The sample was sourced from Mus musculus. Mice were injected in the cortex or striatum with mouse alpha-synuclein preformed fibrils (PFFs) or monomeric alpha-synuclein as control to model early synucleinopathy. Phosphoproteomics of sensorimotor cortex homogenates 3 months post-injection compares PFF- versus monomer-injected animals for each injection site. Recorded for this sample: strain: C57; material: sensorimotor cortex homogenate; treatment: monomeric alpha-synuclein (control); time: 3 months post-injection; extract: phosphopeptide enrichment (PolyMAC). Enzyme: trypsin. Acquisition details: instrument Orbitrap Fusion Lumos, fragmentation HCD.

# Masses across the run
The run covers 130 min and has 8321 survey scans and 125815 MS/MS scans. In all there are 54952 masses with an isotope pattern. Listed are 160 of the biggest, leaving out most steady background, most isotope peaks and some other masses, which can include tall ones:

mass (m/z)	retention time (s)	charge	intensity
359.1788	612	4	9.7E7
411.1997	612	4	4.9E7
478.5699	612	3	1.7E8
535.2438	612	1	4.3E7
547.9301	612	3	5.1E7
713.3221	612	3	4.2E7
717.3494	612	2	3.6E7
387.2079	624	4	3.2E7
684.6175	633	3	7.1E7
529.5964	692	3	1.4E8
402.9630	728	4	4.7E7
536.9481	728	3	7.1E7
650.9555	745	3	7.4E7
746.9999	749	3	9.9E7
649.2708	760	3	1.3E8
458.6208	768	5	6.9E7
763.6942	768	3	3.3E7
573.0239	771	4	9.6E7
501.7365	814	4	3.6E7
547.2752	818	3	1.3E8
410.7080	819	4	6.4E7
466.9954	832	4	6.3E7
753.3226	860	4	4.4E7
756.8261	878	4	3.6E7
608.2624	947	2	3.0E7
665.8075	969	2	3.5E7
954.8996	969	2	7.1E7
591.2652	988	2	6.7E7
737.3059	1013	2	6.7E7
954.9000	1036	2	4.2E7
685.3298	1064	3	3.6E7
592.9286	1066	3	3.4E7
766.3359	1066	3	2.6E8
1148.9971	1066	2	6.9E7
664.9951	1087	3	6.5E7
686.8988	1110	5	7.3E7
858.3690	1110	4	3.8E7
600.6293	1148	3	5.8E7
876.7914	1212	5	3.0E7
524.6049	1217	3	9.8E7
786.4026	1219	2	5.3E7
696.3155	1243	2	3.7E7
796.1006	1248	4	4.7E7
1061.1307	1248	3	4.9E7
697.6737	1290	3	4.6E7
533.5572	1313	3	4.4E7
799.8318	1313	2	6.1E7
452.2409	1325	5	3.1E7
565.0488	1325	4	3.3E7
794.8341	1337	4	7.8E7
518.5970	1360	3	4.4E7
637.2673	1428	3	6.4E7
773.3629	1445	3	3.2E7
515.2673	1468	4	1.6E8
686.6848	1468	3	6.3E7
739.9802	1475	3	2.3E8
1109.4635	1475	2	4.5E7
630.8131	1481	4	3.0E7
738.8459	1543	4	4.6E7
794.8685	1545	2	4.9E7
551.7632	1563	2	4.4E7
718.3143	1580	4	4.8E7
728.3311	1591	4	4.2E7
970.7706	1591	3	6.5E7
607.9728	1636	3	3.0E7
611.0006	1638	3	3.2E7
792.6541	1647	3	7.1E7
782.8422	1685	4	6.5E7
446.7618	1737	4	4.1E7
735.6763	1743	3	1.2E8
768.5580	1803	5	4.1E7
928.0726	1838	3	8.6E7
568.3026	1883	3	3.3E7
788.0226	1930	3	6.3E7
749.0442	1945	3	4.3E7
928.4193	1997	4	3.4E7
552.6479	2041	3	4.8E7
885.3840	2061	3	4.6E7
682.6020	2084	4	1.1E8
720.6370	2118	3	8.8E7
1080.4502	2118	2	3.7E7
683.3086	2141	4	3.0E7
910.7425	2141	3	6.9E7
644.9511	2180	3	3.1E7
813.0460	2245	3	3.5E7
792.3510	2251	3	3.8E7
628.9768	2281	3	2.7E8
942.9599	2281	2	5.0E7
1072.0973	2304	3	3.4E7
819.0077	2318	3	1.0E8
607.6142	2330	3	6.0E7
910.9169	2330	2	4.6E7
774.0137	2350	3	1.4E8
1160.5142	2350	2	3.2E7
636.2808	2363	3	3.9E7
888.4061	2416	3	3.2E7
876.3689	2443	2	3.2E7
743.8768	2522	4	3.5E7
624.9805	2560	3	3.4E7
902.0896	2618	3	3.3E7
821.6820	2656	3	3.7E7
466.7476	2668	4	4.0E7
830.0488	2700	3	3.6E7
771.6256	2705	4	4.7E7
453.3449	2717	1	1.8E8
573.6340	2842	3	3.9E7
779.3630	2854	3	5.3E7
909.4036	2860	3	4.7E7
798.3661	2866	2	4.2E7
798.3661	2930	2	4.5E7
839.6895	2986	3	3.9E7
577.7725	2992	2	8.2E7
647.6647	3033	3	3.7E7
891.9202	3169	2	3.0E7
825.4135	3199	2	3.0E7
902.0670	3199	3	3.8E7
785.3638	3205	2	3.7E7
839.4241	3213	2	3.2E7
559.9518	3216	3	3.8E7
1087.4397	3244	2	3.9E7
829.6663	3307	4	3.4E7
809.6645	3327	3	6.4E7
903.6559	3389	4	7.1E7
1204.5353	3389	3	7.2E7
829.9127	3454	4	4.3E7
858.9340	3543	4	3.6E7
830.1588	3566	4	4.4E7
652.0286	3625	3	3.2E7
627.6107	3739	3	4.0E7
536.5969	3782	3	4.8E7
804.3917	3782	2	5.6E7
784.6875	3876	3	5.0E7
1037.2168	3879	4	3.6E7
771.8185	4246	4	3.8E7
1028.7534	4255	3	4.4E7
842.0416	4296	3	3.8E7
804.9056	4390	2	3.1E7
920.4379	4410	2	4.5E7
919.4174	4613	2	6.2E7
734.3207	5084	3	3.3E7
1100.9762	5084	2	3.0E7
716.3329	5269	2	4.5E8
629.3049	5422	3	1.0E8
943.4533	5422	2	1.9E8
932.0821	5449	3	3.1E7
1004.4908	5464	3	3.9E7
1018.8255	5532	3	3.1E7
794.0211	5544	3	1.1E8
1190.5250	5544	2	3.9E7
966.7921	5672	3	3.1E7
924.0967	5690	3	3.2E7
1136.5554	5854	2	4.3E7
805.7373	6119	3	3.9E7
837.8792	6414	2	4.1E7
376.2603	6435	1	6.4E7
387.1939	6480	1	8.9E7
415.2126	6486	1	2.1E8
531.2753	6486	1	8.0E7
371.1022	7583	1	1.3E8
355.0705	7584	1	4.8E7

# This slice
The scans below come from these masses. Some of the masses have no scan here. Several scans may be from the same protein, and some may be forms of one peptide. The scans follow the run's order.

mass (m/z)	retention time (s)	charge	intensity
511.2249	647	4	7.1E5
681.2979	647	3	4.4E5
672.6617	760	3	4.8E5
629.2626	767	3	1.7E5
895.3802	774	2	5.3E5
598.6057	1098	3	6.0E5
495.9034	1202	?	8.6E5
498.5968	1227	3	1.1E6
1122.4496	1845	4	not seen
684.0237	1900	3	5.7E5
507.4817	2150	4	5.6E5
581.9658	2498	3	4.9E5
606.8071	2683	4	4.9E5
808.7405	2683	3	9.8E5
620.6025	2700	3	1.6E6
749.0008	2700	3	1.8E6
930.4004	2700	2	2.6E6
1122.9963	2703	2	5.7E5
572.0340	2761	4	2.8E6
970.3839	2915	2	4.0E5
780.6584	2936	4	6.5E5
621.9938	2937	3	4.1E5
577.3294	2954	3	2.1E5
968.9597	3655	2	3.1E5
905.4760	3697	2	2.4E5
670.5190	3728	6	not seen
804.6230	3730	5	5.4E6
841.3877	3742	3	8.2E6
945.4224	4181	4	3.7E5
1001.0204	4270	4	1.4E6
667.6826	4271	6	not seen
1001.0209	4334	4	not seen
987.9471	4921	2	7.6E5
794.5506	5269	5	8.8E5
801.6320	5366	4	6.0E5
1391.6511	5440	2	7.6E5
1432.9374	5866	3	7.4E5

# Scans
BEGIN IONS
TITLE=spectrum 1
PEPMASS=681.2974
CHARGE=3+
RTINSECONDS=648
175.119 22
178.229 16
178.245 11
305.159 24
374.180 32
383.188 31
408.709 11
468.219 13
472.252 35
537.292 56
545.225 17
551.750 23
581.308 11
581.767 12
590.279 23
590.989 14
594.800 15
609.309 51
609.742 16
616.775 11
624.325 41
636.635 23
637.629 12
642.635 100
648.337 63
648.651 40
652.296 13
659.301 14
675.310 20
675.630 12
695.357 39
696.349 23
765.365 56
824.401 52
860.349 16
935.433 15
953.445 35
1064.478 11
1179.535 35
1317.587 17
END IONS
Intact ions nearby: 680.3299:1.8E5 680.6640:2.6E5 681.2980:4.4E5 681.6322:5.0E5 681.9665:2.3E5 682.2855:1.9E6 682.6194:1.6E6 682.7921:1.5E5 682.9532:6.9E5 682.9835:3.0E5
Peaks accounted for: y1 at 175.119; b5(2+) at 305.159; b7-H3PO4(2+) at 383.188; y8-H2O(2+) at 468.219; b4 at 472.252; y4 at 537.292; b9(2+) at 545.225; y10-NH3(2+) at 581.767; y10(2+) at 590.279; b5 at 609.309; b10(2+) at 609.742; y5 at 624.325; p-NH3(3+) at 675.630; y6 at 695.357; b6 at 696.349; b7-H3PO4 at 765.365; y7 at 824.401; y8-H2O at 935.433; y8 at 953.445; y9-H2O at 1064.478; y10 at 1179.535
Proposed peptides:
* RVSEHSS(+79.97)PEEEASPHQR (confidence 95%)
Protein: Protein phosphatase 1 regulatory subunit 1B (Ppp1r1b, Q60829)

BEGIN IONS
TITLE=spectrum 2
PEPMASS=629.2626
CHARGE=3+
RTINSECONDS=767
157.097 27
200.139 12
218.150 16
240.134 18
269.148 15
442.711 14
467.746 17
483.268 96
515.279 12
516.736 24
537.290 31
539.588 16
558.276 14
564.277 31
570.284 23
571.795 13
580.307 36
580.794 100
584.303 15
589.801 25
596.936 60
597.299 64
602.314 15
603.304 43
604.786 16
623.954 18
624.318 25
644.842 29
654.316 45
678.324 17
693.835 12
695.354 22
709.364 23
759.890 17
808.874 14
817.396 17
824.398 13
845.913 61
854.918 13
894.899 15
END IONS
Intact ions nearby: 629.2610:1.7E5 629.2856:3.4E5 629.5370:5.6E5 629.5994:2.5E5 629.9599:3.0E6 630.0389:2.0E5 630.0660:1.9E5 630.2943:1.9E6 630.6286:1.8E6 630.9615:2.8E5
Against scan 1, this peptide measures about 156.10 Da lighter. Recurring here: scan 1's y4, y5, y6 and y7.
Peaks accounted for: y4(2+) at 269.148; y4 at 537.290; y5 at 624.318; y6-NH3 at 678.324; y6 at 695.354; y7 at 824.398
Proposed peptides:
* VSEHSS(+79.97)PEEEASPHQR (confidence 50%)
* VSEHS(+79.97)SPEEEASPHQR (confidence 20%)
* VS(+79.97)EHSSPEEEASPHQR (confidence 20%)
Too few site-determining ions to place the modification firmly.
Protein: Protein phosphatase 1 regulatory subunit 1B (Ppp1r1b, Q60829)

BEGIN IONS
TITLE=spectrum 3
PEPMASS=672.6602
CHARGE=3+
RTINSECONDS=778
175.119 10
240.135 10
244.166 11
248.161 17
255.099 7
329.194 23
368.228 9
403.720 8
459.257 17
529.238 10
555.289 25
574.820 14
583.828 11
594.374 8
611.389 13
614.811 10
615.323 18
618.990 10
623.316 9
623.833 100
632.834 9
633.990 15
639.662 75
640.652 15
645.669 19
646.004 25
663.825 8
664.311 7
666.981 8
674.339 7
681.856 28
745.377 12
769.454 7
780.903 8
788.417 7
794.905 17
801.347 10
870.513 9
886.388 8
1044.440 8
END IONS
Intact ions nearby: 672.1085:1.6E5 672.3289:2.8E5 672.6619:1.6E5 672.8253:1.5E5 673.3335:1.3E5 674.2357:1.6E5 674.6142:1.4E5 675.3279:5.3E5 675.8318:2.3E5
Peaks accounted for: y1 at 175.119; y3 at 329.194; y5 at 555.289; p-H3PO4(3+) at 639.662; b6 at 674.339; b13-H3PO4(2+) at 681.856; b15-H3PO4(2+) at 794.905
Proposed peptides:
* RPPEGHPTPRPAS(+79.97)PEPGR as its M+1 isotope (confidence 50%)
* RPPEGHPT(+79.97)PRPASPEPGR as its M+1 isotope (confidence 5%)
* none of these (confidence 45%)
Too few site-determining ions to place the modification firmly.
Protein: Caskin-1 (Caskin1, Q6P9K8), if the peptide is right

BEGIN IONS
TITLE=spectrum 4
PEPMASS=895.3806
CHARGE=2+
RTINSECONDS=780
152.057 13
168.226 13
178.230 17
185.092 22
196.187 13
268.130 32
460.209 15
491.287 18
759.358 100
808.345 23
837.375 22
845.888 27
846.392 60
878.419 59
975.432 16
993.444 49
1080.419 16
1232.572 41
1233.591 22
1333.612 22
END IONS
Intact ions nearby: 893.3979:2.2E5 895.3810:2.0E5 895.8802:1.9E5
Peaks accounted for: internal SP at 185.092; b5 at 460.209; y4 at 491.287; y15-H3PO4(2+) at 759.358; y15(2+) at 808.345; p-H3PO4(2+) at 846.392; y8 at 878.419; y9-H2O at 975.432; y9 at 993.444; y12-H3PO4 at 1232.572; y13-H3PO4 at 1333.612
Proposed peptides:
* SSPSTGS(+79.97)LDSGNESKEK (confidence 85%)
* none of these (confidence 15%)
Protein: Arf-GAP with coiled-coil, ANK repeat and PH domain-containing protein 2 (Acap2, Q6ZQK5)

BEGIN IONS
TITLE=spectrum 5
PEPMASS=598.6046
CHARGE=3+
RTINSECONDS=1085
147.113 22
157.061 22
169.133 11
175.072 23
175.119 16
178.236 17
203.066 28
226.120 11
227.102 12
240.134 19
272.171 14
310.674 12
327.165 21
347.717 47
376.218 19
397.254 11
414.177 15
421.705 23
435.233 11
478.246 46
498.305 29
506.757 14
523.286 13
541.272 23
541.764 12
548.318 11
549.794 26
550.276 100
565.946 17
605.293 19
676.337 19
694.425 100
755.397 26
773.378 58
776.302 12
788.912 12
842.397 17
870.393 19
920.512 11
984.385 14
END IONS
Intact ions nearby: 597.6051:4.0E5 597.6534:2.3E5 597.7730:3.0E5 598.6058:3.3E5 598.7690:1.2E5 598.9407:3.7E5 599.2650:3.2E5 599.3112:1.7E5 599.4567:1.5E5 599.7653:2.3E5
Peaks accounted for: y1 at 147.113; a2 at 175.072; b2 at 203.066; y6(2+) at 347.717; y3 at 397.254; internal PVTH at 435.233; y4 at 498.305; internal PVTHL at 548.318; p-H3PO4(3+) at 565.946; y6 at 694.425; b8-H3PO4 at 776.302; y8 at 920.512
Proposed peptides:
* SDDSKSSS(+79.97)PEPVTHLK (confidence 40%)
* SDDS(+79.97)KSSSPEPVTHLK (confidence 15%)
* SDDSKSS(+79.97)SPEPVTHLK (confidence 15%)
* SDDSKS(+79.97)SSPEPVTHLK (confidence 15%)
Too few site-determining ions to place the modification firmly.
Protein: Rho GTPase-activating protein 1 (Arhgap1, Q5FWK3)

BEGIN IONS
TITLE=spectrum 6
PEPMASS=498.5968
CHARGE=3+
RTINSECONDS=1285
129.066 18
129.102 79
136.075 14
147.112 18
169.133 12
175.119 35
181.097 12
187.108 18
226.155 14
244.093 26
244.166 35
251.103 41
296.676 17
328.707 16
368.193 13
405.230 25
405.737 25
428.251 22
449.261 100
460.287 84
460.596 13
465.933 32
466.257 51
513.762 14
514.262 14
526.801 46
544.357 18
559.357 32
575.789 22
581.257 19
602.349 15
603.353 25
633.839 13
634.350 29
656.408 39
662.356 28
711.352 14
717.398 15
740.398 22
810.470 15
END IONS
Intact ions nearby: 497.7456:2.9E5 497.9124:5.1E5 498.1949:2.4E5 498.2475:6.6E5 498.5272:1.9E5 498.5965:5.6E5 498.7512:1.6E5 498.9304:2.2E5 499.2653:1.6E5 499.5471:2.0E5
Peaks accounted for: b2(2+) at 129.102; y1 at 175.119; y6(2+) at 328.707; y4 at 460.287; p-H3PO4(3+) at 465.933; y5 at 559.357; y12-H3PO4(2+) at 634.350; y6 at 656.408; b7-H3PO4 at 740.398
Proposed peptides:
* KKAEEAT(+79.97)PVTALR (confidence 99%)
Protein: Band 4.1-like protein 3 (Epb41l3, Q9WV92)

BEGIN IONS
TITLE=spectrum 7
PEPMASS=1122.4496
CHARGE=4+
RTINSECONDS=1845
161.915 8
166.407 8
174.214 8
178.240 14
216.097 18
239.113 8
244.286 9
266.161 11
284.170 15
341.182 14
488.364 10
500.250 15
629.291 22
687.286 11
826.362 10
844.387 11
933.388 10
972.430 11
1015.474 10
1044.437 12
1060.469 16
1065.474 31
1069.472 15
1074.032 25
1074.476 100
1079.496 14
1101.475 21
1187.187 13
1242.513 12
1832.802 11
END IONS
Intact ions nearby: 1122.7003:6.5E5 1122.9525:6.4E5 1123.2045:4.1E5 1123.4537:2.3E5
Peaks accounted for: b2 at 216.097; y2-H2O at 266.161; y2 at 284.170; y4 at 500.250; y5 at 629.291; y7-H2O at 826.362; y7 at 844.387; b9-NH3 at 933.388; y8 at 972.430; b19-NH3(2+) at 1044.437; b10-H2O at 1069.472; y9 at 1101.475
Proposed peptides:
* QSGLYDGQTHQTVTNC(+57.02)AQDRES(+79.97)PDGS(+79.97)YTEEQSQESEHK (confidence 10%)
* QSGLYDGQTHQTVT(+79.97)NC(+57.02)AQDRES(+79.97)PDGSYTEEQSQESEHK (confidence 5%)
* QSGLYDGQTHQT(+79.97)VTNC(+57.02)AQDRES(+79.97)PDGSYTEEQSQESEHK (confidence 5%)
* QSGLYDGQTHQTVTNC(+57.02)AQDRES(+79.97)PDGSYT(+79.97)EEQSQESEHK (confidence 5%)
* none of these (confidence 75%)
Too few site-determining ions to place the modification firmly.
Protein: Formin-binding protein 1 (Fnbp1, Q80TY0), if the peptide is right

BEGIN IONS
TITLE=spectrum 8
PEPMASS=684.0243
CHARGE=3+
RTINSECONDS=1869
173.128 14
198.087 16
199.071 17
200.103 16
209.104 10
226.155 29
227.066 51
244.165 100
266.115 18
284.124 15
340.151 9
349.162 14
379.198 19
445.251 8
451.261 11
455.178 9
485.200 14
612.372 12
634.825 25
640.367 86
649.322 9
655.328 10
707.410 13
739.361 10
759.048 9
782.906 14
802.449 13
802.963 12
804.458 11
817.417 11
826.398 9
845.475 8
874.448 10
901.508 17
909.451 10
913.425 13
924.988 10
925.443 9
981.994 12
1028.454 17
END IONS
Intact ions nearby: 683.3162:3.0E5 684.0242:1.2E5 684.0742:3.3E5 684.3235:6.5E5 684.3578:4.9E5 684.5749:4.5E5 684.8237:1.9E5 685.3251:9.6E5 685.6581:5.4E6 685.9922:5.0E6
Peaks accounted for: b2 at 209.104; y2-H2O at 226.155; y2 at 244.165; b4-H2O at 349.162; b8(2+) at 379.198; y9(2+) at 451.261; y7 at 707.410; y8 at 804.458; y9 at 901.508
Proposed peptides:
* AHGTPPPVS(+79.97)PKPPPPPTAPK (confidence 55%)
* AHGT(+79.97)PPPVSPKPPPPPTAPK (confidence 35%)
Too few site-determining ions to place the modification firmly.
Protein: Caskin-1 (Caskin1, Q6P9K8)

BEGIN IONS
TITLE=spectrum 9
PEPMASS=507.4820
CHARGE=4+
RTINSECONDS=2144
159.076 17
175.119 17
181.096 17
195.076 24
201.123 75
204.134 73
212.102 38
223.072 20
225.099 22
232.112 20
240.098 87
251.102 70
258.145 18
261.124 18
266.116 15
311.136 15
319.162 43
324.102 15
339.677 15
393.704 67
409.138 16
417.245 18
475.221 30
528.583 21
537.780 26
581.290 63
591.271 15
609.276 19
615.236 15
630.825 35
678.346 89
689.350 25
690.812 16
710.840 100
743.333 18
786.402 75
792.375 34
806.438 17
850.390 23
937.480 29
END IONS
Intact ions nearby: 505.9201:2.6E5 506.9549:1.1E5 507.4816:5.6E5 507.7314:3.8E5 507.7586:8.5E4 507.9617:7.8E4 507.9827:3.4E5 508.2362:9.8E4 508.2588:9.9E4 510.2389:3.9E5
Peaks accounted for: y2 at 204.134; internal SH at 225.099; b2-H2O at 240.098; internal PY at 261.124; b3-H2O at 311.136; y3 at 319.162; internal YC(+57.02) at 324.102; y6(2+) at 339.677; y16(4+) at 475.221; y13(3+) at 528.583; y9(2+) at 537.780; y5 at 581.290; y11(2+) at 630.825; y6 at 678.346; y12(2+) at 710.840; y13(2+) at 792.375; y7 at 806.438; y8 at 937.480
Proposed peptides:
* EQADYC(+57.02)VSHMKPYVDGK (confidence 99%)
Protein: Spectrin alpha chain, non-erythrocytic 1 (Sptan1, P16546)

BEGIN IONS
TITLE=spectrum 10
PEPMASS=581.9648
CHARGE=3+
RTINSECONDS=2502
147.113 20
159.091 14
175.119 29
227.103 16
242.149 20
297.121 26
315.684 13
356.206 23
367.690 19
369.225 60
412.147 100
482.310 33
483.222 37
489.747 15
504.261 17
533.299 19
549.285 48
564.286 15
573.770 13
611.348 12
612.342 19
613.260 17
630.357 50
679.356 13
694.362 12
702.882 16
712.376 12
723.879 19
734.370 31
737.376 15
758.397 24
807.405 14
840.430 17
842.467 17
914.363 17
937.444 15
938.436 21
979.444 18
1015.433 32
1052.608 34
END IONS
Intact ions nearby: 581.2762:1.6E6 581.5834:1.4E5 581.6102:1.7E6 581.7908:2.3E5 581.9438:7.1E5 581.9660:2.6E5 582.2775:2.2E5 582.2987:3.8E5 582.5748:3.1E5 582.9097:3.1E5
Peaks accounted for: y1 at 147.113; b2 at 242.149; y13-H3PO4(2+) at 702.882; y8-H3PO4 at 842.467; y10-H3PO4 at 1052.608
Proposed peptides:
* LQQSHPLS(+79.97)ASQIQVK (confidence 45%)
* LQQSHPLSAS(+79.97)QIQVK (confidence 40%)
Too few site-determining ions to place the modification firmly.
Protein: Spectrin alpha chain, non-erythrocytic 1 (Sptan1, P16546)

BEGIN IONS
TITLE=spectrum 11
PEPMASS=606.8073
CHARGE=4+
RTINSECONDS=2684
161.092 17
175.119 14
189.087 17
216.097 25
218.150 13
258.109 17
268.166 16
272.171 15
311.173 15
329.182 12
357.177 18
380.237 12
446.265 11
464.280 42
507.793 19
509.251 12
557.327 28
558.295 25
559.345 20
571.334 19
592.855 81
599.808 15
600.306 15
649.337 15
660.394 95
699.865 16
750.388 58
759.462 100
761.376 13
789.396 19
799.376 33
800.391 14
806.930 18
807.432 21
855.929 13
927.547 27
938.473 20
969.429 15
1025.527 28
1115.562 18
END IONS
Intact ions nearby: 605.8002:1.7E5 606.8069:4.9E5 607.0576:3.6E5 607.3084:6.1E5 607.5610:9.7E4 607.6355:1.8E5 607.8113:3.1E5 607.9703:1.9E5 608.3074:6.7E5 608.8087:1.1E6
Peaks accounted for: y1 at 175.119; internal ISQ-H2O at 311.173; internal ISQ at 329.182; y9(2+) at 558.295; y10-H3PO4(2+) at 599.808; y10-H3PO4(2+)+i at 600.306; y11-H3PO4(2+) at 649.337; y12-H3PO4(2+) at 699.865; y13-H3PO4(2+) at 750.388; y6 at 761.376; y13(2+) at 799.376; y14-H3PO4(2+) at 806.930; y14-H3PO4(2+)+i at 807.432; y14(2+) at 855.929; y9 at 1115.562
Proposed peptides:
* GISQTNLITTVT(+79.97)PEKKAEEER (confidence 90%)
Protein: Band 4.1-like protein 3 (Epb41l3, Q9WV92)

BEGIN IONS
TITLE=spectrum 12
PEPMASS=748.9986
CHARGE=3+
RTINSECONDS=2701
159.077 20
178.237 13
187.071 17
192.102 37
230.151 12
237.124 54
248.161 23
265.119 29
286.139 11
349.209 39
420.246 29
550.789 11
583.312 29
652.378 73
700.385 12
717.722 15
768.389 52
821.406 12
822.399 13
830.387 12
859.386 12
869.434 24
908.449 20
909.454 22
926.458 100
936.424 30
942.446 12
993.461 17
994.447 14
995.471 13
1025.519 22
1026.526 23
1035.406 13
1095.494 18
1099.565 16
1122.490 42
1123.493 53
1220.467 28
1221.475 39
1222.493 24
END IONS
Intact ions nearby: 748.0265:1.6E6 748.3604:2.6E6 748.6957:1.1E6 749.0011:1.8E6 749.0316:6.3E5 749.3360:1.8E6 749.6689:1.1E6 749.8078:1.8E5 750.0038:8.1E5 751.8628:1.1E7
Peaks accounted for: internal GT at 159.077; internal GE at 187.071; y2-H2O at 230.151; a2 at 237.124; y2 at 248.161; b2 at 265.119; internal LDG at 286.139; y3 at 349.209; y4 at 420.246; y5 at 583.312; y7 at 768.389; b7-H3PO4 at 821.406; y8 at 869.434; y9-H2O at 908.449; y9-H2O+i at 909.454; y9 at 926.458; b8-H3PO4 at 936.424; y10 at 1025.519; y10+i at 1026.526; b10-H3PO4 at 1122.490; b10-H3PO4+i at 1123.493; b10 at 1220.467; b10+i at 1221.475
Proposed peptides:
* YTMS(+79.97)RSLDGEVGTGQYATTK (confidence 60%)
* YTMSRS(+79.97)LDGEVGTGQYATTK (confidence 35%)
Too few site-determining ions to place the modification firmly.
Protein: a variant or close relative of Band 4.1-like protein 3 (Epb41l3, Q9WV92)

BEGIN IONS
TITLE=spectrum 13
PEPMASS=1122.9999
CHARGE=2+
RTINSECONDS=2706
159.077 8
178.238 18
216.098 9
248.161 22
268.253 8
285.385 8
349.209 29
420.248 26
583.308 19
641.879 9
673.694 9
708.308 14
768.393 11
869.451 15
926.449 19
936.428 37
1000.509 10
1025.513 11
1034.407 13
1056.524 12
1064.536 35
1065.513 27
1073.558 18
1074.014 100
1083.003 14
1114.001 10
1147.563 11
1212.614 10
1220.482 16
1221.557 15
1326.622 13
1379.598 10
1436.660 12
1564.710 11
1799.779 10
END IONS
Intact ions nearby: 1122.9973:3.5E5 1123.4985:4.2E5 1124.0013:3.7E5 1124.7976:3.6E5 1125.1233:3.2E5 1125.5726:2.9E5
Peaks accounted for: internal GT at 159.077; internal GTG at 216.098; y2 at 248.161; y3 at 349.209; y4 at 420.248; y5 at 583.308; b6-H3PO4 at 708.308; y7 at 768.393; y8 at 869.451; y9 at 926.449; b8-H3PO4 at 936.428; y10 at 1025.513; b8 at 1034.407; p-H3PO4(2+) at 1074.014; p-H2O(2+) at 1114.001; b10 at 1220.482; b11-H3PO4 at 1221.557; y13 at 1326.622; b14-H3PO4 at 1436.660; b15-H3PO4 at 1564.710
Proposed peptides:
* YTMSRS(+79.97)LDGEVGTGQYATTK (confidence 40%)
* YTMS(+79.97)RSLDGEVGTGQYATTK (confidence 40%)
* YT(+79.97)MSRSLDGEVGTGQYATTK (confidence 20%)
Too few site-determining ions to place the modification firmly.
Protein: a variant or close relative of Band 4.1-like protein 3 (Epb41l3, Q9WV92)

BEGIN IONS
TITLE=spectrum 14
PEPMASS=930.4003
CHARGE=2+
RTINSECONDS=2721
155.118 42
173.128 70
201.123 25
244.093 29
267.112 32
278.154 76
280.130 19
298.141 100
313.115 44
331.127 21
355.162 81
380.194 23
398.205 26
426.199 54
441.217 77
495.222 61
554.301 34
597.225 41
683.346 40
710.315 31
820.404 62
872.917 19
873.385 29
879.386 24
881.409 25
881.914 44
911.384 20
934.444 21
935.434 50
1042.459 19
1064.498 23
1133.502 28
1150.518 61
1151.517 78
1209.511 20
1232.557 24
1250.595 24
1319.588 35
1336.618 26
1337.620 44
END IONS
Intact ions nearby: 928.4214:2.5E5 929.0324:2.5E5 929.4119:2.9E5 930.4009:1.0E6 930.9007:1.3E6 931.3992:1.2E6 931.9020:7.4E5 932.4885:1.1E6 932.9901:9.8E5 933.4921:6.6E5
Peaks accounted for: internal EN at 244.093; y2 at 278.154; b3-H3PO4 at 298.141; internal SEN-H2O at 313.115; internal SEN at 331.127; b4-H3PO4 at 355.162; internal HEI at 380.194; b5-H3PO4 at 426.199; y3 at 441.217; y4 at 554.301; y5 at 683.346; y6 at 820.404; p-H3PO4(2+) at 881.409; p-H3PO4(2+)+i at 881.914; y7 at 934.444; y9-NH3 at 1133.502; y9 at 1150.518; y9+i at 1151.517; y10-NH3 at 1232.557; y11-NH3 at 1319.588; y11 at 1336.618
Proposed peptides:
* S(+79.97)LDGASVSENHEIYMK (confidence 98%)
Protein: Band 4.1-like protein 3 (Epb41l3, Q9WV92)

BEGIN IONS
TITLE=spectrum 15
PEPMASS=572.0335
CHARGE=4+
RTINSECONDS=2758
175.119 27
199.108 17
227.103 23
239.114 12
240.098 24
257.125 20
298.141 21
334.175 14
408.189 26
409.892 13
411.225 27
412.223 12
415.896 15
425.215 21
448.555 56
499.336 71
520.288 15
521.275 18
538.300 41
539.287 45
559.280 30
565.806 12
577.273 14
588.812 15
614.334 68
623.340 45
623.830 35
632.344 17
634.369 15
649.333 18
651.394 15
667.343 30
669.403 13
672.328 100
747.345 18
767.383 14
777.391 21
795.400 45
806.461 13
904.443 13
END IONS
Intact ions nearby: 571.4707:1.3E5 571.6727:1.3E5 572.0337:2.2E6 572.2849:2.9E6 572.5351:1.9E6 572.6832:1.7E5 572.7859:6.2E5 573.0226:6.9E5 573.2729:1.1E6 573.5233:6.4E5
Peaks accounted for: y1 at 175.119; internal PE-CO at 199.108; internal PE at 227.103; b2-H2O at 239.114; b2-NH3 at 240.098; b2 at 257.125; internal PEA at 298.141; b4-NH3 at 408.189; internal PALE at 411.225; b4 at 425.215; y12(3+) at 448.555; y4 at 499.336; b5-H2O at 520.288; b5-NH3 at 521.275; b5 at 538.300; internal PALEQ at 539.287; y10(2+) at 559.280; internal PEAAAH at 577.273; y12-H3PO4(2+) at 623.340; b6-H2O at 649.333; b6 at 667.343; y6-H3PO4 at 669.403; y12(2+) at 672.328; y6 at 767.383; b7-H2O at 777.391; b7 at 795.400; y7-H3PO4 at 806.461; y7 at 904.443
Proposed peptides:
* QQPALEQFPEAAAHST(+79.97)PVKR (confidence 75%)
* QQPALEQFPEAAAHS(+79.97)TPVKR (confidence 25%)
Too few site-determining ions to place the modification firmly.
Protein: Band 4.1-like protein 3 (Epb41l3, Q9WV92)

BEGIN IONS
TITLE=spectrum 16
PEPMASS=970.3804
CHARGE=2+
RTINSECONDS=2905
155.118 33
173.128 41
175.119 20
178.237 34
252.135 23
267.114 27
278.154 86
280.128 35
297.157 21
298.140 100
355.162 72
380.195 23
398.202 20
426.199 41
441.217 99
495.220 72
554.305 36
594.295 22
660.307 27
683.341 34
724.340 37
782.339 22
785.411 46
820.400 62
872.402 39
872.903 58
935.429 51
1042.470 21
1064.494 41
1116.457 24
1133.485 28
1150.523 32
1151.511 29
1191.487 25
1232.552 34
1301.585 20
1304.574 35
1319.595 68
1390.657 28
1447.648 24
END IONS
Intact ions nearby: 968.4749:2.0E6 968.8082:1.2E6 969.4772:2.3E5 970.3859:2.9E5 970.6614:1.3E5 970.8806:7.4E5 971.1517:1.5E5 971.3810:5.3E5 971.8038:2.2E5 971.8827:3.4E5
Relative to scan 14, the neutral mass is about 79.96 Da heavier. Shared peaks include scan 14's y2, y3, y4, y5, y6 and y9.
Peaks accounted for: y2 at 278.154; b3-H3PO4 at 298.140; b4-H3PO4 at 355.162; internal HEI at 380.195; b5-H3PO4 at 426.199; y3 at 441.217; y4 at 554.305; y5 at 683.341; y6 at 820.400; y9-NH3 at 1133.485; y9 at 1150.523; y10-NH3 at 1232.552
Proposed peptides:
* S(+79.97)LDGAS(+79.97)VSENHEIYMK (confidence 98%)
Protein: Band 4.1-like protein 3 (Epb41l3, Q9WV92)

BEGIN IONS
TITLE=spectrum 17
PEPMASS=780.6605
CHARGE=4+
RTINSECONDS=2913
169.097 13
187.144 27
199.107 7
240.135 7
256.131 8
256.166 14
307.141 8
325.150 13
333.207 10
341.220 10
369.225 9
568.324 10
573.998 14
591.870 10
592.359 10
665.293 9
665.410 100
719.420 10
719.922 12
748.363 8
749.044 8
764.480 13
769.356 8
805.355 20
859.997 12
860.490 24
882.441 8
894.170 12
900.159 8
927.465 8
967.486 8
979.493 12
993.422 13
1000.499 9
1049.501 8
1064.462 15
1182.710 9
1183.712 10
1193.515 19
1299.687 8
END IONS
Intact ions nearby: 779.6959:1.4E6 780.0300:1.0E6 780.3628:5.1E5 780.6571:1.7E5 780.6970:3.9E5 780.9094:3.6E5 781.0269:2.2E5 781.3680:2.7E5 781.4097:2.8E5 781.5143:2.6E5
Peaks accounted for: b2 at 169.097; b3 at 256.131; b4-H3PO4 at 325.150; y6(2+) at 333.207; y3 at 369.225; y11(2+) at 591.870; y6 at 665.410; y14(2+) at 719.420; y14(2+)+i at 719.922; y7 at 764.480; y17(2+) at 859.997; y11 at 1182.710; y11+i at 1183.712
Proposed peptides:
* PASS(+79.97)PPSQSASPVKPPSPGTPALHVPAKPPR (confidence 45%)
* PASSPPSQSAS(+79.97)PVKPPSPGTPALHVPAKPPR (confidence 30%)
* PASSPPSQS(+79.97)ASPVKPPSPGTPALHVPAKPPR (confidence 5%)
* PASSPPS(+79.97)QSASPVKPPSPGTPALHVPAKPPR (confidence 5%)
* none of these (confidence 15%)
Too few site-determining ions to place the modification firmly.
Protein: Caskin-1 (Caskin1, Q6P9K8)

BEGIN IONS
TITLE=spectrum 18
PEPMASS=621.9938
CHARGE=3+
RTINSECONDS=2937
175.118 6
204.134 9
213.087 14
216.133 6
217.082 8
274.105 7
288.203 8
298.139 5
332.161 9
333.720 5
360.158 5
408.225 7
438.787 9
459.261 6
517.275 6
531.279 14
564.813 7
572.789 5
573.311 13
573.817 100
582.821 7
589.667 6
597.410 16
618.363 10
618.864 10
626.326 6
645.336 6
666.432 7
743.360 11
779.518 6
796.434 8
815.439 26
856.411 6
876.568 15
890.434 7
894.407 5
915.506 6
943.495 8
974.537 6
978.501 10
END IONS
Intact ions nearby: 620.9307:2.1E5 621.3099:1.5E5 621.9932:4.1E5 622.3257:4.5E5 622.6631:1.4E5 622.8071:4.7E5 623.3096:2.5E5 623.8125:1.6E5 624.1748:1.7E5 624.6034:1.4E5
Peaks accounted for: b3 at 298.139; b6 at 645.336
Proposed peptides:
* APESLFLLEEM(+15.99)RERK (confidence 60%)
* none of these (confidence 40%)
Protein: Unconventional myosin-Ie (Myo1e, E9Q634), if the peptide is right

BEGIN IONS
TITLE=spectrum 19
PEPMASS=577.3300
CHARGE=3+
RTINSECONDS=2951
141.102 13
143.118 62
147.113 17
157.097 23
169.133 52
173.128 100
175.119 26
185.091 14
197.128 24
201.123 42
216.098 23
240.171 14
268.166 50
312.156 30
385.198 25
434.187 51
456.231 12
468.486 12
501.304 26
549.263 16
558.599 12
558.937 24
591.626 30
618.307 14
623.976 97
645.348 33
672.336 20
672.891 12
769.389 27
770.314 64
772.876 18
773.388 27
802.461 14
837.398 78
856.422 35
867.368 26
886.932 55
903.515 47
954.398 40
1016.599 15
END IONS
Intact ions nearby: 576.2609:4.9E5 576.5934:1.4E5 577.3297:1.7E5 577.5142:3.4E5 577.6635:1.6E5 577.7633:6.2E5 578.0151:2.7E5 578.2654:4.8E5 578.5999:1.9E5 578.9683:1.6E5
Peaks accounted for: a2 at 143.118; y1 at 147.113; y4 at 501.304; y12(2+) at 672.891; y7 at 802.461; y8 at 903.515; y9 at 1016.599
Proposed peptides:
* GISQTNLITTVTPEKK (confidence 90%)
Protein: Band 4.1-like protein 3 (Epb41l3, Q9WV92)

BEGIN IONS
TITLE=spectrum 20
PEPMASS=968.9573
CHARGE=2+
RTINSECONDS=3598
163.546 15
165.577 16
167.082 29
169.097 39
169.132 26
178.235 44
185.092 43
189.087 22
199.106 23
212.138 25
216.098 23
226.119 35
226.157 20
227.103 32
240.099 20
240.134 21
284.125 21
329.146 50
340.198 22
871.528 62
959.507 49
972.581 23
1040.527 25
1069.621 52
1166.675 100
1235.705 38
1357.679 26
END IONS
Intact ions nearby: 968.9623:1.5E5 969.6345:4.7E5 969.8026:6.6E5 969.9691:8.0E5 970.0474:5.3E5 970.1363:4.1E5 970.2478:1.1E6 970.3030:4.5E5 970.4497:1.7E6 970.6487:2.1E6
Peaks accounted for: b2 at 189.087; y9 at 871.528; y10 at 972.581; y11 at 1069.621; y12 at 1166.675; y13-H3PO4 at 1235.705
Proposed peptides:
* STC(+57.02)APSS(+79.97)PPTPATLGATIK (confidence 70%)
* STC(+57.02)APS(+79.97)SPPTPATLGATIK (confidence 10%)
* S(+79.97)TC(+57.02)APSSPPTPATLGATIK (confidence 10%)
Too few site-determining ions to place the modification firmly.
Protein: GRB2-associated and regulator of MAPK protein (Garem1, Q3UFT3)

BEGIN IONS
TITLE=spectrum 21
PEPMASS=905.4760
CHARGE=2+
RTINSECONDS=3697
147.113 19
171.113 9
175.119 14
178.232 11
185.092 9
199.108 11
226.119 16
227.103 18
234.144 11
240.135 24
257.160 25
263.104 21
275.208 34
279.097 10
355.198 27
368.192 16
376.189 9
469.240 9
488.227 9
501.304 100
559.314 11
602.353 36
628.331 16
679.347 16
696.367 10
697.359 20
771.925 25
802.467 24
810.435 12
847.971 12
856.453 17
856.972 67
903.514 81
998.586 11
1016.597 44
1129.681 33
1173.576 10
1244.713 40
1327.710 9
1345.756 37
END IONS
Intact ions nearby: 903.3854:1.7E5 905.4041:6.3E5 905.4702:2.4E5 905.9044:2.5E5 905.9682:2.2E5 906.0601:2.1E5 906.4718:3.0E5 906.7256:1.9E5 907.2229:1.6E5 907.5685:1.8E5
Compared with scan 19, this peptide measures about 79.97 Da heavier. The peaks in common include scan 19's y1, y4, y7, y8 and y9.
Peaks accounted for: y1 at 147.113; b2 at 171.113; internal TP at 199.108; internal PE at 227.103; b3-H3PO4 at 240.135; y2 at 275.208; internal PEK at 355.198; b4-H3PO4 at 368.192; b5-H3PO4 at 469.240; y4 at 501.304; y5 at 602.353; b7-H3PO4 at 696.367; y7 at 802.467; y8 at 903.514; y9-H2O at 998.586; y9 at 1016.597; y10 at 1129.681
Proposed peptides:
* GIS(+79.97)QTNLITTVTPEKK (confidence 65%)
* GISQT(+79.97)NLITTVTPEKK (confidence 35%)
Too few site-determining ions to place the modification firmly.
Protein: Band 4.1-like protein 3 (Epb41l3, Q9WV92)

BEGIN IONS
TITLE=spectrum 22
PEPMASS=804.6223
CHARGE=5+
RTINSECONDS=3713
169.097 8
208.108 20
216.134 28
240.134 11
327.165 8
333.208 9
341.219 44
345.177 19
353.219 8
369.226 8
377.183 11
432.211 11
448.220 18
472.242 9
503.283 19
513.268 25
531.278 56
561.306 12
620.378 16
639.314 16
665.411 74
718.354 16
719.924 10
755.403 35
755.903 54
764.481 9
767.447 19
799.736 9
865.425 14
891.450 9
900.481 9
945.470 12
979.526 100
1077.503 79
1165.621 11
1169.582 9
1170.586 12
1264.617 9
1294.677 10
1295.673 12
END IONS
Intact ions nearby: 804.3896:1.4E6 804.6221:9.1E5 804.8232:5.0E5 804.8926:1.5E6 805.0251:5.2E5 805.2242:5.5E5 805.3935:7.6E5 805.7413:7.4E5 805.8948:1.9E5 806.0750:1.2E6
Peaks accounted for: b2-H2O at 208.108; y6(2+) at 333.208; y3 at 369.226; b4-NH3 at 377.183; b5-NH3 at 448.220; b6-NH3 at 561.306; y6 at 665.411; y7 at 764.481; y17-NH3(2+) at 891.450
Proposed peptides:
* QPPAALIKPASS(+79.97)PPSQSASPVKPPSPGT(+79.97)PALHVPAKPPR as its M+1 isotope (confidence 10%)
* QPPAALIKPASS(+79.97)PPSQSAS(+79.97)PVKPPSPGTPALHVPAKPPR as its M+1 isotope (confidence 10%)
* QPPAALIKPASS(+79.97)PPSQSASPVKPPS(+79.97)PGTPALHVPAKPPR as its M+1 isotope (confidence 10%)
* QPPAALIKPASSPPSQSAS(+79.97)PVKPPSPGT(+79.97)PALHVPAKPPR as its M+1 isotope (confidence 5%)
* none of these (confidence 65%)
Too few site-determining ions to place the modification firmly.
Protein: Caskin-1 (Caskin1, Q6P9K8), if the peptide is right

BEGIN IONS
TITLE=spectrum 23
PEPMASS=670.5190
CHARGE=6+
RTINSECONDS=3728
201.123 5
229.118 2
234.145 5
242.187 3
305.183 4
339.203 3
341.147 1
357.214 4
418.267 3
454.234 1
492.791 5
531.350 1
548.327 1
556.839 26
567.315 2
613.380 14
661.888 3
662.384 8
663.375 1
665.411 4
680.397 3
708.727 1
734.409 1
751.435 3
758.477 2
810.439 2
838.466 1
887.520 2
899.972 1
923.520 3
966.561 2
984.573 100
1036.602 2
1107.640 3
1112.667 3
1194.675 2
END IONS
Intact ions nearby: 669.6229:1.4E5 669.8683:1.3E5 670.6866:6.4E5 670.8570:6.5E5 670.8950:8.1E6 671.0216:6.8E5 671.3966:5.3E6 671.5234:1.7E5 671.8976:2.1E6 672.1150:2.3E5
Peaks accounted for: y13-H3PO4(2+) at 661.888; y6 at 665.411; y17(2+) at 899.972
Proposed peptides:
* QPPAALIKPASS(+79.97)PPSQSASPVKPPSPGT(+79.97)PALHVPAKPPR (confidence 15%)
* QPPAALIKPASSPPSQSAS(+79.97)PVKPPSPGT(+79.97)PALHVPAKPPR (confidence 15%)
* QPPAALIKPASS(+79.97)PPSQSASPVKPPS(+79.97)PGTPALHVPAKPPR (confidence 5%)
* QPPAALIKPASSPPSQSAS(+79.97)PVKPPS(+79.97)PGTPALHVPAKPPR (confidence 5%)
* none of these (confidence 60%)
Too few site-determining ions to place the modification firmly.
Protein: Caskin-1 (Caskin1, Q6P9K8), if the peptide is right
Probable co-eluting peptide: DLKPENLLLASK/2 at m/z 670.89, with b2 at 229.118; y2 at 234.145; y3 at 305.183; b3 at 357.214; y4 at 418.267; y5 at 531.350; y7 at 758.477; b7 at 810.439; y8 at 887.520; b8 at 923.520; y9 at 984.573; b9 at 1036.602; b10 at 1107.640; y10 at 1112.667; b11 at 1194.675

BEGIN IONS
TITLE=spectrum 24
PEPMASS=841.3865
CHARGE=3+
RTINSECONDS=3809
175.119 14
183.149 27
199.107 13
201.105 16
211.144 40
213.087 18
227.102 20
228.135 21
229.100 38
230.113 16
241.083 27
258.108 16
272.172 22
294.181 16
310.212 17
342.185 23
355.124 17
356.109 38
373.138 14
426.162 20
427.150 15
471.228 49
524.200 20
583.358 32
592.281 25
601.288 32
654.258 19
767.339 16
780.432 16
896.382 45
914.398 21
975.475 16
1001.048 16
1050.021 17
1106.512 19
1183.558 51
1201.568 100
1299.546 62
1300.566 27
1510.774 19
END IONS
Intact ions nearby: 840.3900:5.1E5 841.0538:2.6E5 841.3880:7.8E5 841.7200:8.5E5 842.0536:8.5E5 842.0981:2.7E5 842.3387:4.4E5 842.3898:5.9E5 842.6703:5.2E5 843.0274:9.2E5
Peaks accounted for: internal PL-CO at 183.149; internal EP-CO at 199.107; internal PM-CO at 201.105; internal PL at 211.144; internal EP at 227.102; internal PM at 229.100; a2 at 230.113; b2-NH3 at 241.083; b2 at 258.108; internal PLV at 310.212; internal PMI at 342.185; b3-H2O at 355.124; b3-NH3 at 356.109; b3 at 373.138; b4-H2O at 426.162; b4-NH3 at 427.150; internal PMIE at 471.228; b5-NH3 at 524.200; y11-H3PO4(2+) at 601.288; b6-H2O at 654.258; b7-H2O at 767.339; b8-H2O at 896.382; b8 at 914.398; y9-H3PO4 at 975.475; b10-H2O at 1106.512; y11-H3PO4 at 1201.568; y11 at 1299.546; y14-H3PO4 at 1510.774
Proposed peptides:
* QEDAPMIEPLVPEETKQSS(+79.97)GEK (confidence 30%)
* QEDAPMIEPLVPEETKQS(+79.97)SGEK (confidence 25%)
* QEDAPMIEPLVPEET(+79.97)KQSSGEK (confidence 5%)
* none of these (confidence 40%)
Too few site-determining ions to place the modification firmly.
Protein: Band 4.1-like protein 3 (Epb41l3, Q9WV92), if the peptide is right

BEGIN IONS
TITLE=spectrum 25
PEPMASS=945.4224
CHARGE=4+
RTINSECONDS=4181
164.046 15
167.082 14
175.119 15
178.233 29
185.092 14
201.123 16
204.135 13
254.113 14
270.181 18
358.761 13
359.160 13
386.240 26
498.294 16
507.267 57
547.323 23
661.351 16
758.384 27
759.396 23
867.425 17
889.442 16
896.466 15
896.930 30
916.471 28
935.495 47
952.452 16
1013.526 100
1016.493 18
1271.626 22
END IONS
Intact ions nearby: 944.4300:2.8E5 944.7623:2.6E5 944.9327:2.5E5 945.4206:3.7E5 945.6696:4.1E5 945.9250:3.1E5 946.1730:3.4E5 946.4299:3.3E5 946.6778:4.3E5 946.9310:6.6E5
Peaks accounted for: no ion series assigned
Proposed peptides: unidentified

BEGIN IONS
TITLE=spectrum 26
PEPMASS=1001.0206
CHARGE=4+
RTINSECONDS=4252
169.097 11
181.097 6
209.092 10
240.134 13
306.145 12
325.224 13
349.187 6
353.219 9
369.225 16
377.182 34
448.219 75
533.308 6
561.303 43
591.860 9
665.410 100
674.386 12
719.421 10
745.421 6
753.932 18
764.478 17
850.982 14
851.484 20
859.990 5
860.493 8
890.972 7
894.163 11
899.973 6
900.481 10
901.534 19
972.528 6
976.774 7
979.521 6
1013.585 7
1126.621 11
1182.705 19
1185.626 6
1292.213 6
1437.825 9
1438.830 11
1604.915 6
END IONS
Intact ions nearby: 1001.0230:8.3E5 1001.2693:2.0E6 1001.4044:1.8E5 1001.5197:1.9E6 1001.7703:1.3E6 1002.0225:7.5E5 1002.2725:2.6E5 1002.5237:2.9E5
Peaks accounted for: internal PA at 169.097; a2 at 181.097; b2 at 209.092; internal PAA at 240.134; b3 at 306.145; internal PVK at 325.224; a4 at 349.187; internal PAAL at 353.219; y3 at 369.225; b4 at 377.182; b5 at 448.219; a6 at 533.308; b6 at 561.303; y11(2+) at 591.860; y6 at 665.410; b7 at 674.386; y14(2+) at 719.421; y15-H3PO4(2+) at 753.932; y7 at 764.478; y17-H3PO4(2+) at 850.982; y17-H3PO4(2+)+i at 851.484; b19-H3PO4(2+) at 890.972; y17(2+) at 899.973; y17(2+)+i at 900.481; y8 at 901.534; b12-H3PO4 at 1126.621; y11 at 1182.705; y14 at 1437.825; y14+i at 1438.830
Proposed peptides:
* (-17.03)-QPPAALIKPASS(+79.97)PPSQSASPVKPPS(+79.97)PGTPALHVPAKPPR (confidence 45%)
* (-17.03)-QPPAALIKPASSPPSQSAS(+79.97)PVKPPS(+79.97)PGTPALHVPAKPPR (confidence 15%)
* (-17.03)-QPPAALIKPAS(+79.97)SPPSQSASPVKPPS(+79.97)PGTPALHVPAKPPR (confidence 15%)
* none of these (confidence 25%)
Too few site-determining ions to place the modification firmly.
Protein: Caskin-1 (Caskin1, Q6P9K8), if the peptide is right

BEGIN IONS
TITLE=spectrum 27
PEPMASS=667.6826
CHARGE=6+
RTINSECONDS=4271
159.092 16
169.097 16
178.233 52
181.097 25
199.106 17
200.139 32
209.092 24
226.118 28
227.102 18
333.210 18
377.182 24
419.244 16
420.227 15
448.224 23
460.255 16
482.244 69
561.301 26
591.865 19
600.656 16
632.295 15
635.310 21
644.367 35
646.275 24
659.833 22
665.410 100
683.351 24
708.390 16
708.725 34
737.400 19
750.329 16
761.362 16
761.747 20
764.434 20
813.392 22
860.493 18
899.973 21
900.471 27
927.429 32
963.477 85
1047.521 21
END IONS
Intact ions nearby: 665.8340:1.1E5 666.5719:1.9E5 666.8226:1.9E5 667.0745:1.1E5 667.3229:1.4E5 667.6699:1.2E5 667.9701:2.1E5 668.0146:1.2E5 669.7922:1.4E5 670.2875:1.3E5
Peaks accounted for: a2 at 181.097; b2 at 209.092; y6(2+) at 333.210; b4 at 377.182; a5 at 420.227; b5 at 448.224; b6 at 561.301; y11(2+) at 591.865; y6 at 665.410; y20(3+) at 708.390; y20(3+)+i at 708.725; y21(3+) at 737.400; y17(2+) at 899.973; y17(2+)+i at 900.471
Proposed peptides:
* (-17.03)-QPPAALIKPASS(+79.97)PPSQSASPVKPPSPGT(+79.97)PALHVPAKPPR (confidence 15%)
* (-17.03)-QPPAALIKPASS(+79.97)PPSQSASPVKPPS(+79.97)PGTPALHVPAKPPR (confidence 15%)
* (-17.03)-QPPAALIKPASSPPSQSAS(+79.97)PVKPPSPGT(+79.97)PALHVPAKPPR (confidence 5%)
* (-17.03)-QPPAALIKPASSPPSQSAS(+79.97)PVKPPS(+79.97)PGTPALHVPAKPPR (confidence 5%)
* none of these (confidence 60%)
Too few site-determining ions to place the modification firmly.
Protein: Caskin-1 (Caskin1, Q6P9K8), if the peptide is right

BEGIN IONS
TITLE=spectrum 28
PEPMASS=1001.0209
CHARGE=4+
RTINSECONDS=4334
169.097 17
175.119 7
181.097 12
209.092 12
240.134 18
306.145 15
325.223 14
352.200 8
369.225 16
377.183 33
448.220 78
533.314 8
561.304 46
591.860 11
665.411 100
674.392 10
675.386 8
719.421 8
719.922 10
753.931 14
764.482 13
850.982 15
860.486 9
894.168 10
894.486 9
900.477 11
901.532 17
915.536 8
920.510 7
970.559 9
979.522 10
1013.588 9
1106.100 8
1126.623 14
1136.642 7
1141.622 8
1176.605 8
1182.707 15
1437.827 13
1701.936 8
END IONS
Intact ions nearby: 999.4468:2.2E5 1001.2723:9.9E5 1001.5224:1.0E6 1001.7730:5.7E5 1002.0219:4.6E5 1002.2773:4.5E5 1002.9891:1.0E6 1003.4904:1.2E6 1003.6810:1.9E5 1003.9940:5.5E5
Peaks accounted for: internal PA at 169.097; y1 at 175.119; a2 at 181.097; b2 at 209.092; internal PAA at 240.134; b3 at 306.145; internal PVK at 325.223; y3-NH3 at 352.200; y3 at 369.225; b4 at 377.183; b5 at 448.220; b6 at 561.304; y11(2+) at 591.860; y6 at 665.411; b7 at 674.392; y14(2+) at 719.421; y14(2+)+i at 719.922; y15-H3PO4(2+) at 753.931; y7 at 764.482; y17-H3PO4(2+) at 850.982; y8 at 901.532; b12-H3PO4 at 1126.623; y11 at 1182.707; y14 at 1437.827
Proposed peptides:
* (-17.03)-QPPAALIKPASS(+79.97)PPSQSASPVKPPS(+79.97)PGTPALHVPAKPPR (confidence 50%)
* (-17.03)-QPPAALIKPAS(+79.97)SPPSQSASPVKPPS(+79.97)PGTPALHVPAKPPR (confidence 15%)
* (-17.03)-QPPAALIKPASSPPSQSAS(+79.97)PVKPPS(+79.97)PGTPALHVPAKPPR (confidence 15%)
* none of these (confidence 20%)
Too few site-determining ions to place the modification firmly.
Protein: Caskin-1 (Caskin1, Q6P9K8), if the peptide is right

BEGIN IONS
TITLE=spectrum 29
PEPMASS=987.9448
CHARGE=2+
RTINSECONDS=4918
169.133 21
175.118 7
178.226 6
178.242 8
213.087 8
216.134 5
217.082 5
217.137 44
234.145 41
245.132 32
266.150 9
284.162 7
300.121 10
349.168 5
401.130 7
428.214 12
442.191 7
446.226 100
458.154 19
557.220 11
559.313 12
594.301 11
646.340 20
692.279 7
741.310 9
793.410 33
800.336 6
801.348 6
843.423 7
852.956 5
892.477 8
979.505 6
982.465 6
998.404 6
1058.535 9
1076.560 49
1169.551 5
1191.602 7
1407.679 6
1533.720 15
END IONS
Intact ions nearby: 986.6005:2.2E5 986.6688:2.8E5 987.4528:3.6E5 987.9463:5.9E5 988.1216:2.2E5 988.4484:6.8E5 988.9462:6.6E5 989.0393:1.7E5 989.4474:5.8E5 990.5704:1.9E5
Peaks accounted for: internal DP at 213.087; y2-H2O at 216.134; internal TD at 217.082; a2 at 217.137; y2 at 234.145; b2 at 245.132; internal PSV-H2O at 266.150; internal PSV at 284.162; internal DPS at 300.121; y3 at 349.168; y4-H2O at 428.214; y4 at 446.226; y5 at 559.313; y6 at 646.340; y7 at 793.410; b8-H3PO4 at 801.348; y8 at 892.477; y9 at 979.505; y10 at 1076.560; y11 at 1191.602; y13 at 1407.679; y15-H3PO4 at 1533.720
Proposed peptides:
* IMVGS(+79.97)TDDPSVFSLPDSK (confidence 85%)
* IMVGST(+79.97)DDPSVFSLPDSK (confidence 15%)
Too few site-determining ions to place the modification firmly.
Protein: 5'-AMP-activated protein kinase subunit beta-2 (Prkab2, Q6PAM0)

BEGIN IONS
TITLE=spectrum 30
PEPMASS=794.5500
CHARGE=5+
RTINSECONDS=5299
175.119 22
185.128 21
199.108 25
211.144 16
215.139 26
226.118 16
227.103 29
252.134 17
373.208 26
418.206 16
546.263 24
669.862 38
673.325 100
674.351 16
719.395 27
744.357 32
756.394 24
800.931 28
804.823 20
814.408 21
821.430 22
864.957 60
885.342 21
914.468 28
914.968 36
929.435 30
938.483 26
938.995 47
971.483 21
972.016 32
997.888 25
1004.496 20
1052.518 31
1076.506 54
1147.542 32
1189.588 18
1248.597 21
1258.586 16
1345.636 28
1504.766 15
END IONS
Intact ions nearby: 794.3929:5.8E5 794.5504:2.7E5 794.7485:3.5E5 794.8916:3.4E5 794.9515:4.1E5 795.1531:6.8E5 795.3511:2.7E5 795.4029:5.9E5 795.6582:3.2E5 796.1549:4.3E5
Peaks accounted for: y1 at 175.119; y11(2+) at 673.325; y6 at 814.408; y7 at 929.435; y8 at 1076.506; y9 at 1147.542; y10 at 1248.597; y11 at 1345.636
Proposed peptides:
* EQADY(+79.97)C(+57.02)VSHMKPY(+79.97)VDGKGRELPTAFDYVEFTR (confidence 30%)
* EQADYC(+57.02)VS(+79.97)HMKPY(+79.97)VDGKGRELPTAFDYVEFTR (confidence 15%)
* EQADY(+79.97)C(+57.02)VS(+79.97)HMKPYVDGKGRELPTAFDYVEFTR (confidence 10%)
* none of these (confidence 45%)
Too few site-determining ions to place the modification firmly.
Protein: Spectrin alpha chain, non-erythrocytic 1 (Sptan1, P16546), if the peptide is right

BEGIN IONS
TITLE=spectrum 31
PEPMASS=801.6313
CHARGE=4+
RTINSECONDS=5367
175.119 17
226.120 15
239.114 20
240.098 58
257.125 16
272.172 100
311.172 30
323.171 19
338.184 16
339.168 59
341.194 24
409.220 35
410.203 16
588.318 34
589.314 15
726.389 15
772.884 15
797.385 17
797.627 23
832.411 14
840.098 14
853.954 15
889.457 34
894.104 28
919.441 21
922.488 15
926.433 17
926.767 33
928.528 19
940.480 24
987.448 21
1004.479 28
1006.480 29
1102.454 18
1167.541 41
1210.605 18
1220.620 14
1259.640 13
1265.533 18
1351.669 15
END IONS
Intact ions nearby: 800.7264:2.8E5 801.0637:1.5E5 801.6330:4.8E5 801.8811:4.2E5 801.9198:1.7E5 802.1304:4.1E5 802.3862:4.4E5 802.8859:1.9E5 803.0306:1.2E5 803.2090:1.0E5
Peaks accounted for: y1 at 175.119; b2-H2O at 239.114; b2-NH3 at 240.098; b2 at 257.125; y2 at 272.172; b3-H2O at 338.184; b3-NH3 at 339.168; y3-H3PO4 at 341.194; b4-H2O at 409.220; b4-NH3 at 410.203; y6-H3PO4 at 726.389; p-NH3(4+) at 797.385; y7-H3PO4 at 889.457; y23(3+) at 926.433; y23(3+)+i at 926.767; y7 at 987.448; y8-H3PO4 at 1004.479; y8 at 1102.454; y9-H3PO4 at 1167.541; y9 at 1265.533; y11-H3PO4 at 1351.669
Proposed peptides:
* QQVAPMDDETGKELVLALYDYQEKS(+79.97)PR (confidence 90%)
Protein: Spectrin alpha chain, non-erythrocytic 1 (Sptan1, P16546)

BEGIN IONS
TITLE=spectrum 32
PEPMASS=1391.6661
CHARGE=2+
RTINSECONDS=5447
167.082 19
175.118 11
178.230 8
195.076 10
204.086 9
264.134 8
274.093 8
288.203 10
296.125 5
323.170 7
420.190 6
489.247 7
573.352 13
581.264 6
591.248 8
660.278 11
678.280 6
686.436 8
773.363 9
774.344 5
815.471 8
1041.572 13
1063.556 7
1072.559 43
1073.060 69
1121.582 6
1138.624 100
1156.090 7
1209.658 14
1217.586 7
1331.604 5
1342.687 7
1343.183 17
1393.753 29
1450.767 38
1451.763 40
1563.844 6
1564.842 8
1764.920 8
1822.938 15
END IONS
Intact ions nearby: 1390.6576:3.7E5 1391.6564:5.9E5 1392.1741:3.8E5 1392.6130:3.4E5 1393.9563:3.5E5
Peaks accounted for: y1 at 175.118; y2 at 288.203; internal PPQ at 323.170; y4 at 573.352; y5 at 686.436; y6 at 815.471; y8 at 1041.572; y21-H2O(2+) at 1063.556; y21(2+) at 1072.559; y21(2+)+i at 1073.060; y9-NH3 at 1121.582; y9 at 1138.624; y10 at 1209.658; y12 at 1393.753; y13 at 1450.767; y13+i at 1451.763; y14 at 1563.844; y14+i at 1564.842; y17 at 1764.920
Proposed peptides:
* TGSEPS(+79.97)PPQGGGSLGPSAPPEEIWVLR (confidence 50%)
* TGS(+79.97)EPSPPQGGGSLGPSAPPEEIWVLR (confidence 30%)
* T(+79.97)GSEPSPPQGGGSLGPSAPPEEIWVLR (confidence 15%)
Too few site-determining ions to place the modification firmly.
Protein: Caskin-1 (Caskin1, Q6P9K8)

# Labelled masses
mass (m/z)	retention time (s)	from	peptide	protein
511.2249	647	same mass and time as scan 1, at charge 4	RVSEHSS(+79.97)PEEEASPHQR	Ppp1r1b
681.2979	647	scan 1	RVSEHSS(+79.97)PEEEASPHQR	Ppp1r1b
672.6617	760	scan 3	RPPEGHPTPRPAS(+79.97)PEPGR as its M+1 isotope (uncertain)	Caskin1, if the peptide is right
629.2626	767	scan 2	VSEHSS(+79.97)PEEEASPHQR (site uncertain)	Ppp1r1b
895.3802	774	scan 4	SSPSTGS(+79.97)LDSGNESKEK	Acap2
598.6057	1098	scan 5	SDDSKSSS(+79.97)PEPVTHLK (site uncertain)	Arhgap1
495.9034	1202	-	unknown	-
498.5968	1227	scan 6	KKAEEAT(+79.97)PVTALR	Epb41l3
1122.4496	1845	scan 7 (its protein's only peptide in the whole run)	QSGLYDGQTHQTVTNC(+57.02)AQDRES(+79.97)PDGS(+79.97)YTEEQSQESEHK (only a guess)	Fnbp1, if the peptide is right (rests on one peptide)
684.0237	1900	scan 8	AHGTPPPVS(+79.97)PKPPPPPTAPK (site uncertain)	Caskin1
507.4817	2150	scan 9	EQADYC(+57.02)VSHMKPYVDGK	Sptan1
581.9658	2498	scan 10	LQQSHPLS(+79.97)ASQIQVK (site uncertain)	Sptan1
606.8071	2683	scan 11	GISQTNLITTVT(+79.97)PEKKAEEER	Epb41l3
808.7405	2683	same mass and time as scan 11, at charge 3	GISQTNLITTVT(+79.97)PEKKAEEER	Epb41l3
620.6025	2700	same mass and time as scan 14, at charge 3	S(+79.97)LDGASVSENHEIYMK	Epb41l3
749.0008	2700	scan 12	YTMS(+79.97)RSLDGEVGTGQYATTK (site uncertain)	a variant or close relative of Epb41l3
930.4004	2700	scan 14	S(+79.97)LDGASVSENHEIYMK	Epb41l3
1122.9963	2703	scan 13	YTMSRS(+79.97)LDGEVGTGQYATTK (site uncertain)	a variant or close relative of Epb41l3
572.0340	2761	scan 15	QQPALEQFPEAAAHST(+79.97)PVKR (site uncertain)	Epb41l3
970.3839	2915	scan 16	S(+79.97)LDGAS(+79.97)VSENHEIYMK	Epb41l3
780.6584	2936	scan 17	PASS(+79.97)PPSQSASPVKPPSPGTPALHVPAKPPR (site uncertain)	Caskin1
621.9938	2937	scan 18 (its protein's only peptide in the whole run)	APESLFLLEEM(+15.99)RERK (uncertain)	Myo1e, if the peptide is right (rests on one peptide)
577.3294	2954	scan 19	GISQTNLITTVTPEKK	Epb41l3
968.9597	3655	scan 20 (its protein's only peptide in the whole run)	STC(+57.02)APSS(+79.97)PPTPATLGATIK (site uncertain)	Garem1 (rests on one peptide)
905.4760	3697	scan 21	GIS(+79.97)QTNLITTVTPEKK (site uncertain)	Epb41l3
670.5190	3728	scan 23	QPPAALIKPASS(+79.97)PPSQSASPVKPPSPGT(+79.97)PALHVPAKPPR (only a guess)	Caskin1, if the peptide is right
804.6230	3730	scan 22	QPPAALIKPASS(+79.97)PPSQSASPVKPPSPGT(+79.97)PALHVPAKPPR as its M+1 isotope (only a guess)	Caskin1, if the peptide is right
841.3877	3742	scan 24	QEDAPMIEPLVPEETKQSS(+79.97)GEK (only a guess)	Epb41l3, if the peptide is right
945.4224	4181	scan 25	unknown	-
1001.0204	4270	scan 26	(-17.03)-QPPAALIKPASS(+79.97)PPSQSASPVKPPS(+79.97)PGTPALHVPAKPPR (only a guess)	Caskin1, if the peptide is right
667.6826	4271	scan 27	(-17.03)-QPPAALIKPASS(+79.97)PPSQSASPVKPPSPGT(+79.97)PALHVPAKPPR (only a guess)	Caskin1, if the peptide is right
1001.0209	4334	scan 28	(-17.03)-QPPAALIKPASS(+79.97)PPSQSASPVKPPS(+79.97)PGTPALHVPAKPPR (only a guess)	Caskin1, if the peptide is right
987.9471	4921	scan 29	IMVGS(+79.97)TDDPSVFSLPDSK (site uncertain)	Prkab2
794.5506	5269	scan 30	EQADY(+79.97)C(+57.02)VSHMKPY(+79.97)VDGKGRELPTAFDYVEFTR (only a guess)	Sptan1, if the peptide is right
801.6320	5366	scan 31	QQVAPMDDETGKELVLALYDYQEKS(+79.97)PR	Sptan1
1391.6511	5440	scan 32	TGSEPS(+79.97)PPQGGGSLGPSAPPEEIWVLR (site uncertain)	Caskin1
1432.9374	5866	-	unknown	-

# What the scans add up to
- Scans 1 and 2: 2 peptides of Protein phosphatase 1 regulatory subunit 1B (Ppp1r1b, Q60829). These scans cover residues 40-56 of its 194 residues.
- Scans 6, 11, 12, 13, 14, 15, 16, 19 and 21: 6 peptides of Band 4.1-like protein 3 (Epb41l3, Q9WV92) or of its close relatives. Scan 24 may belong here too.
- Scans 8, 17 and 32: 3 peptides of Caskin-1 (Caskin1, Q6P9K8). These scans cover residues 353-379, 1265-1284 and 1316-1346 of its 1431 residues. Scans 3, 22, 23, 26, 27 and 28 may belong here too.
- Scans 9, 10 and 31: 3 peptides of Spectrin alpha chain, non-erythrocytic 1 (Sptan1, P16546). These scans cover residues 321-335, 958-984 and 2436-2452 of its 2472 residues. Scan 30 may belong here too.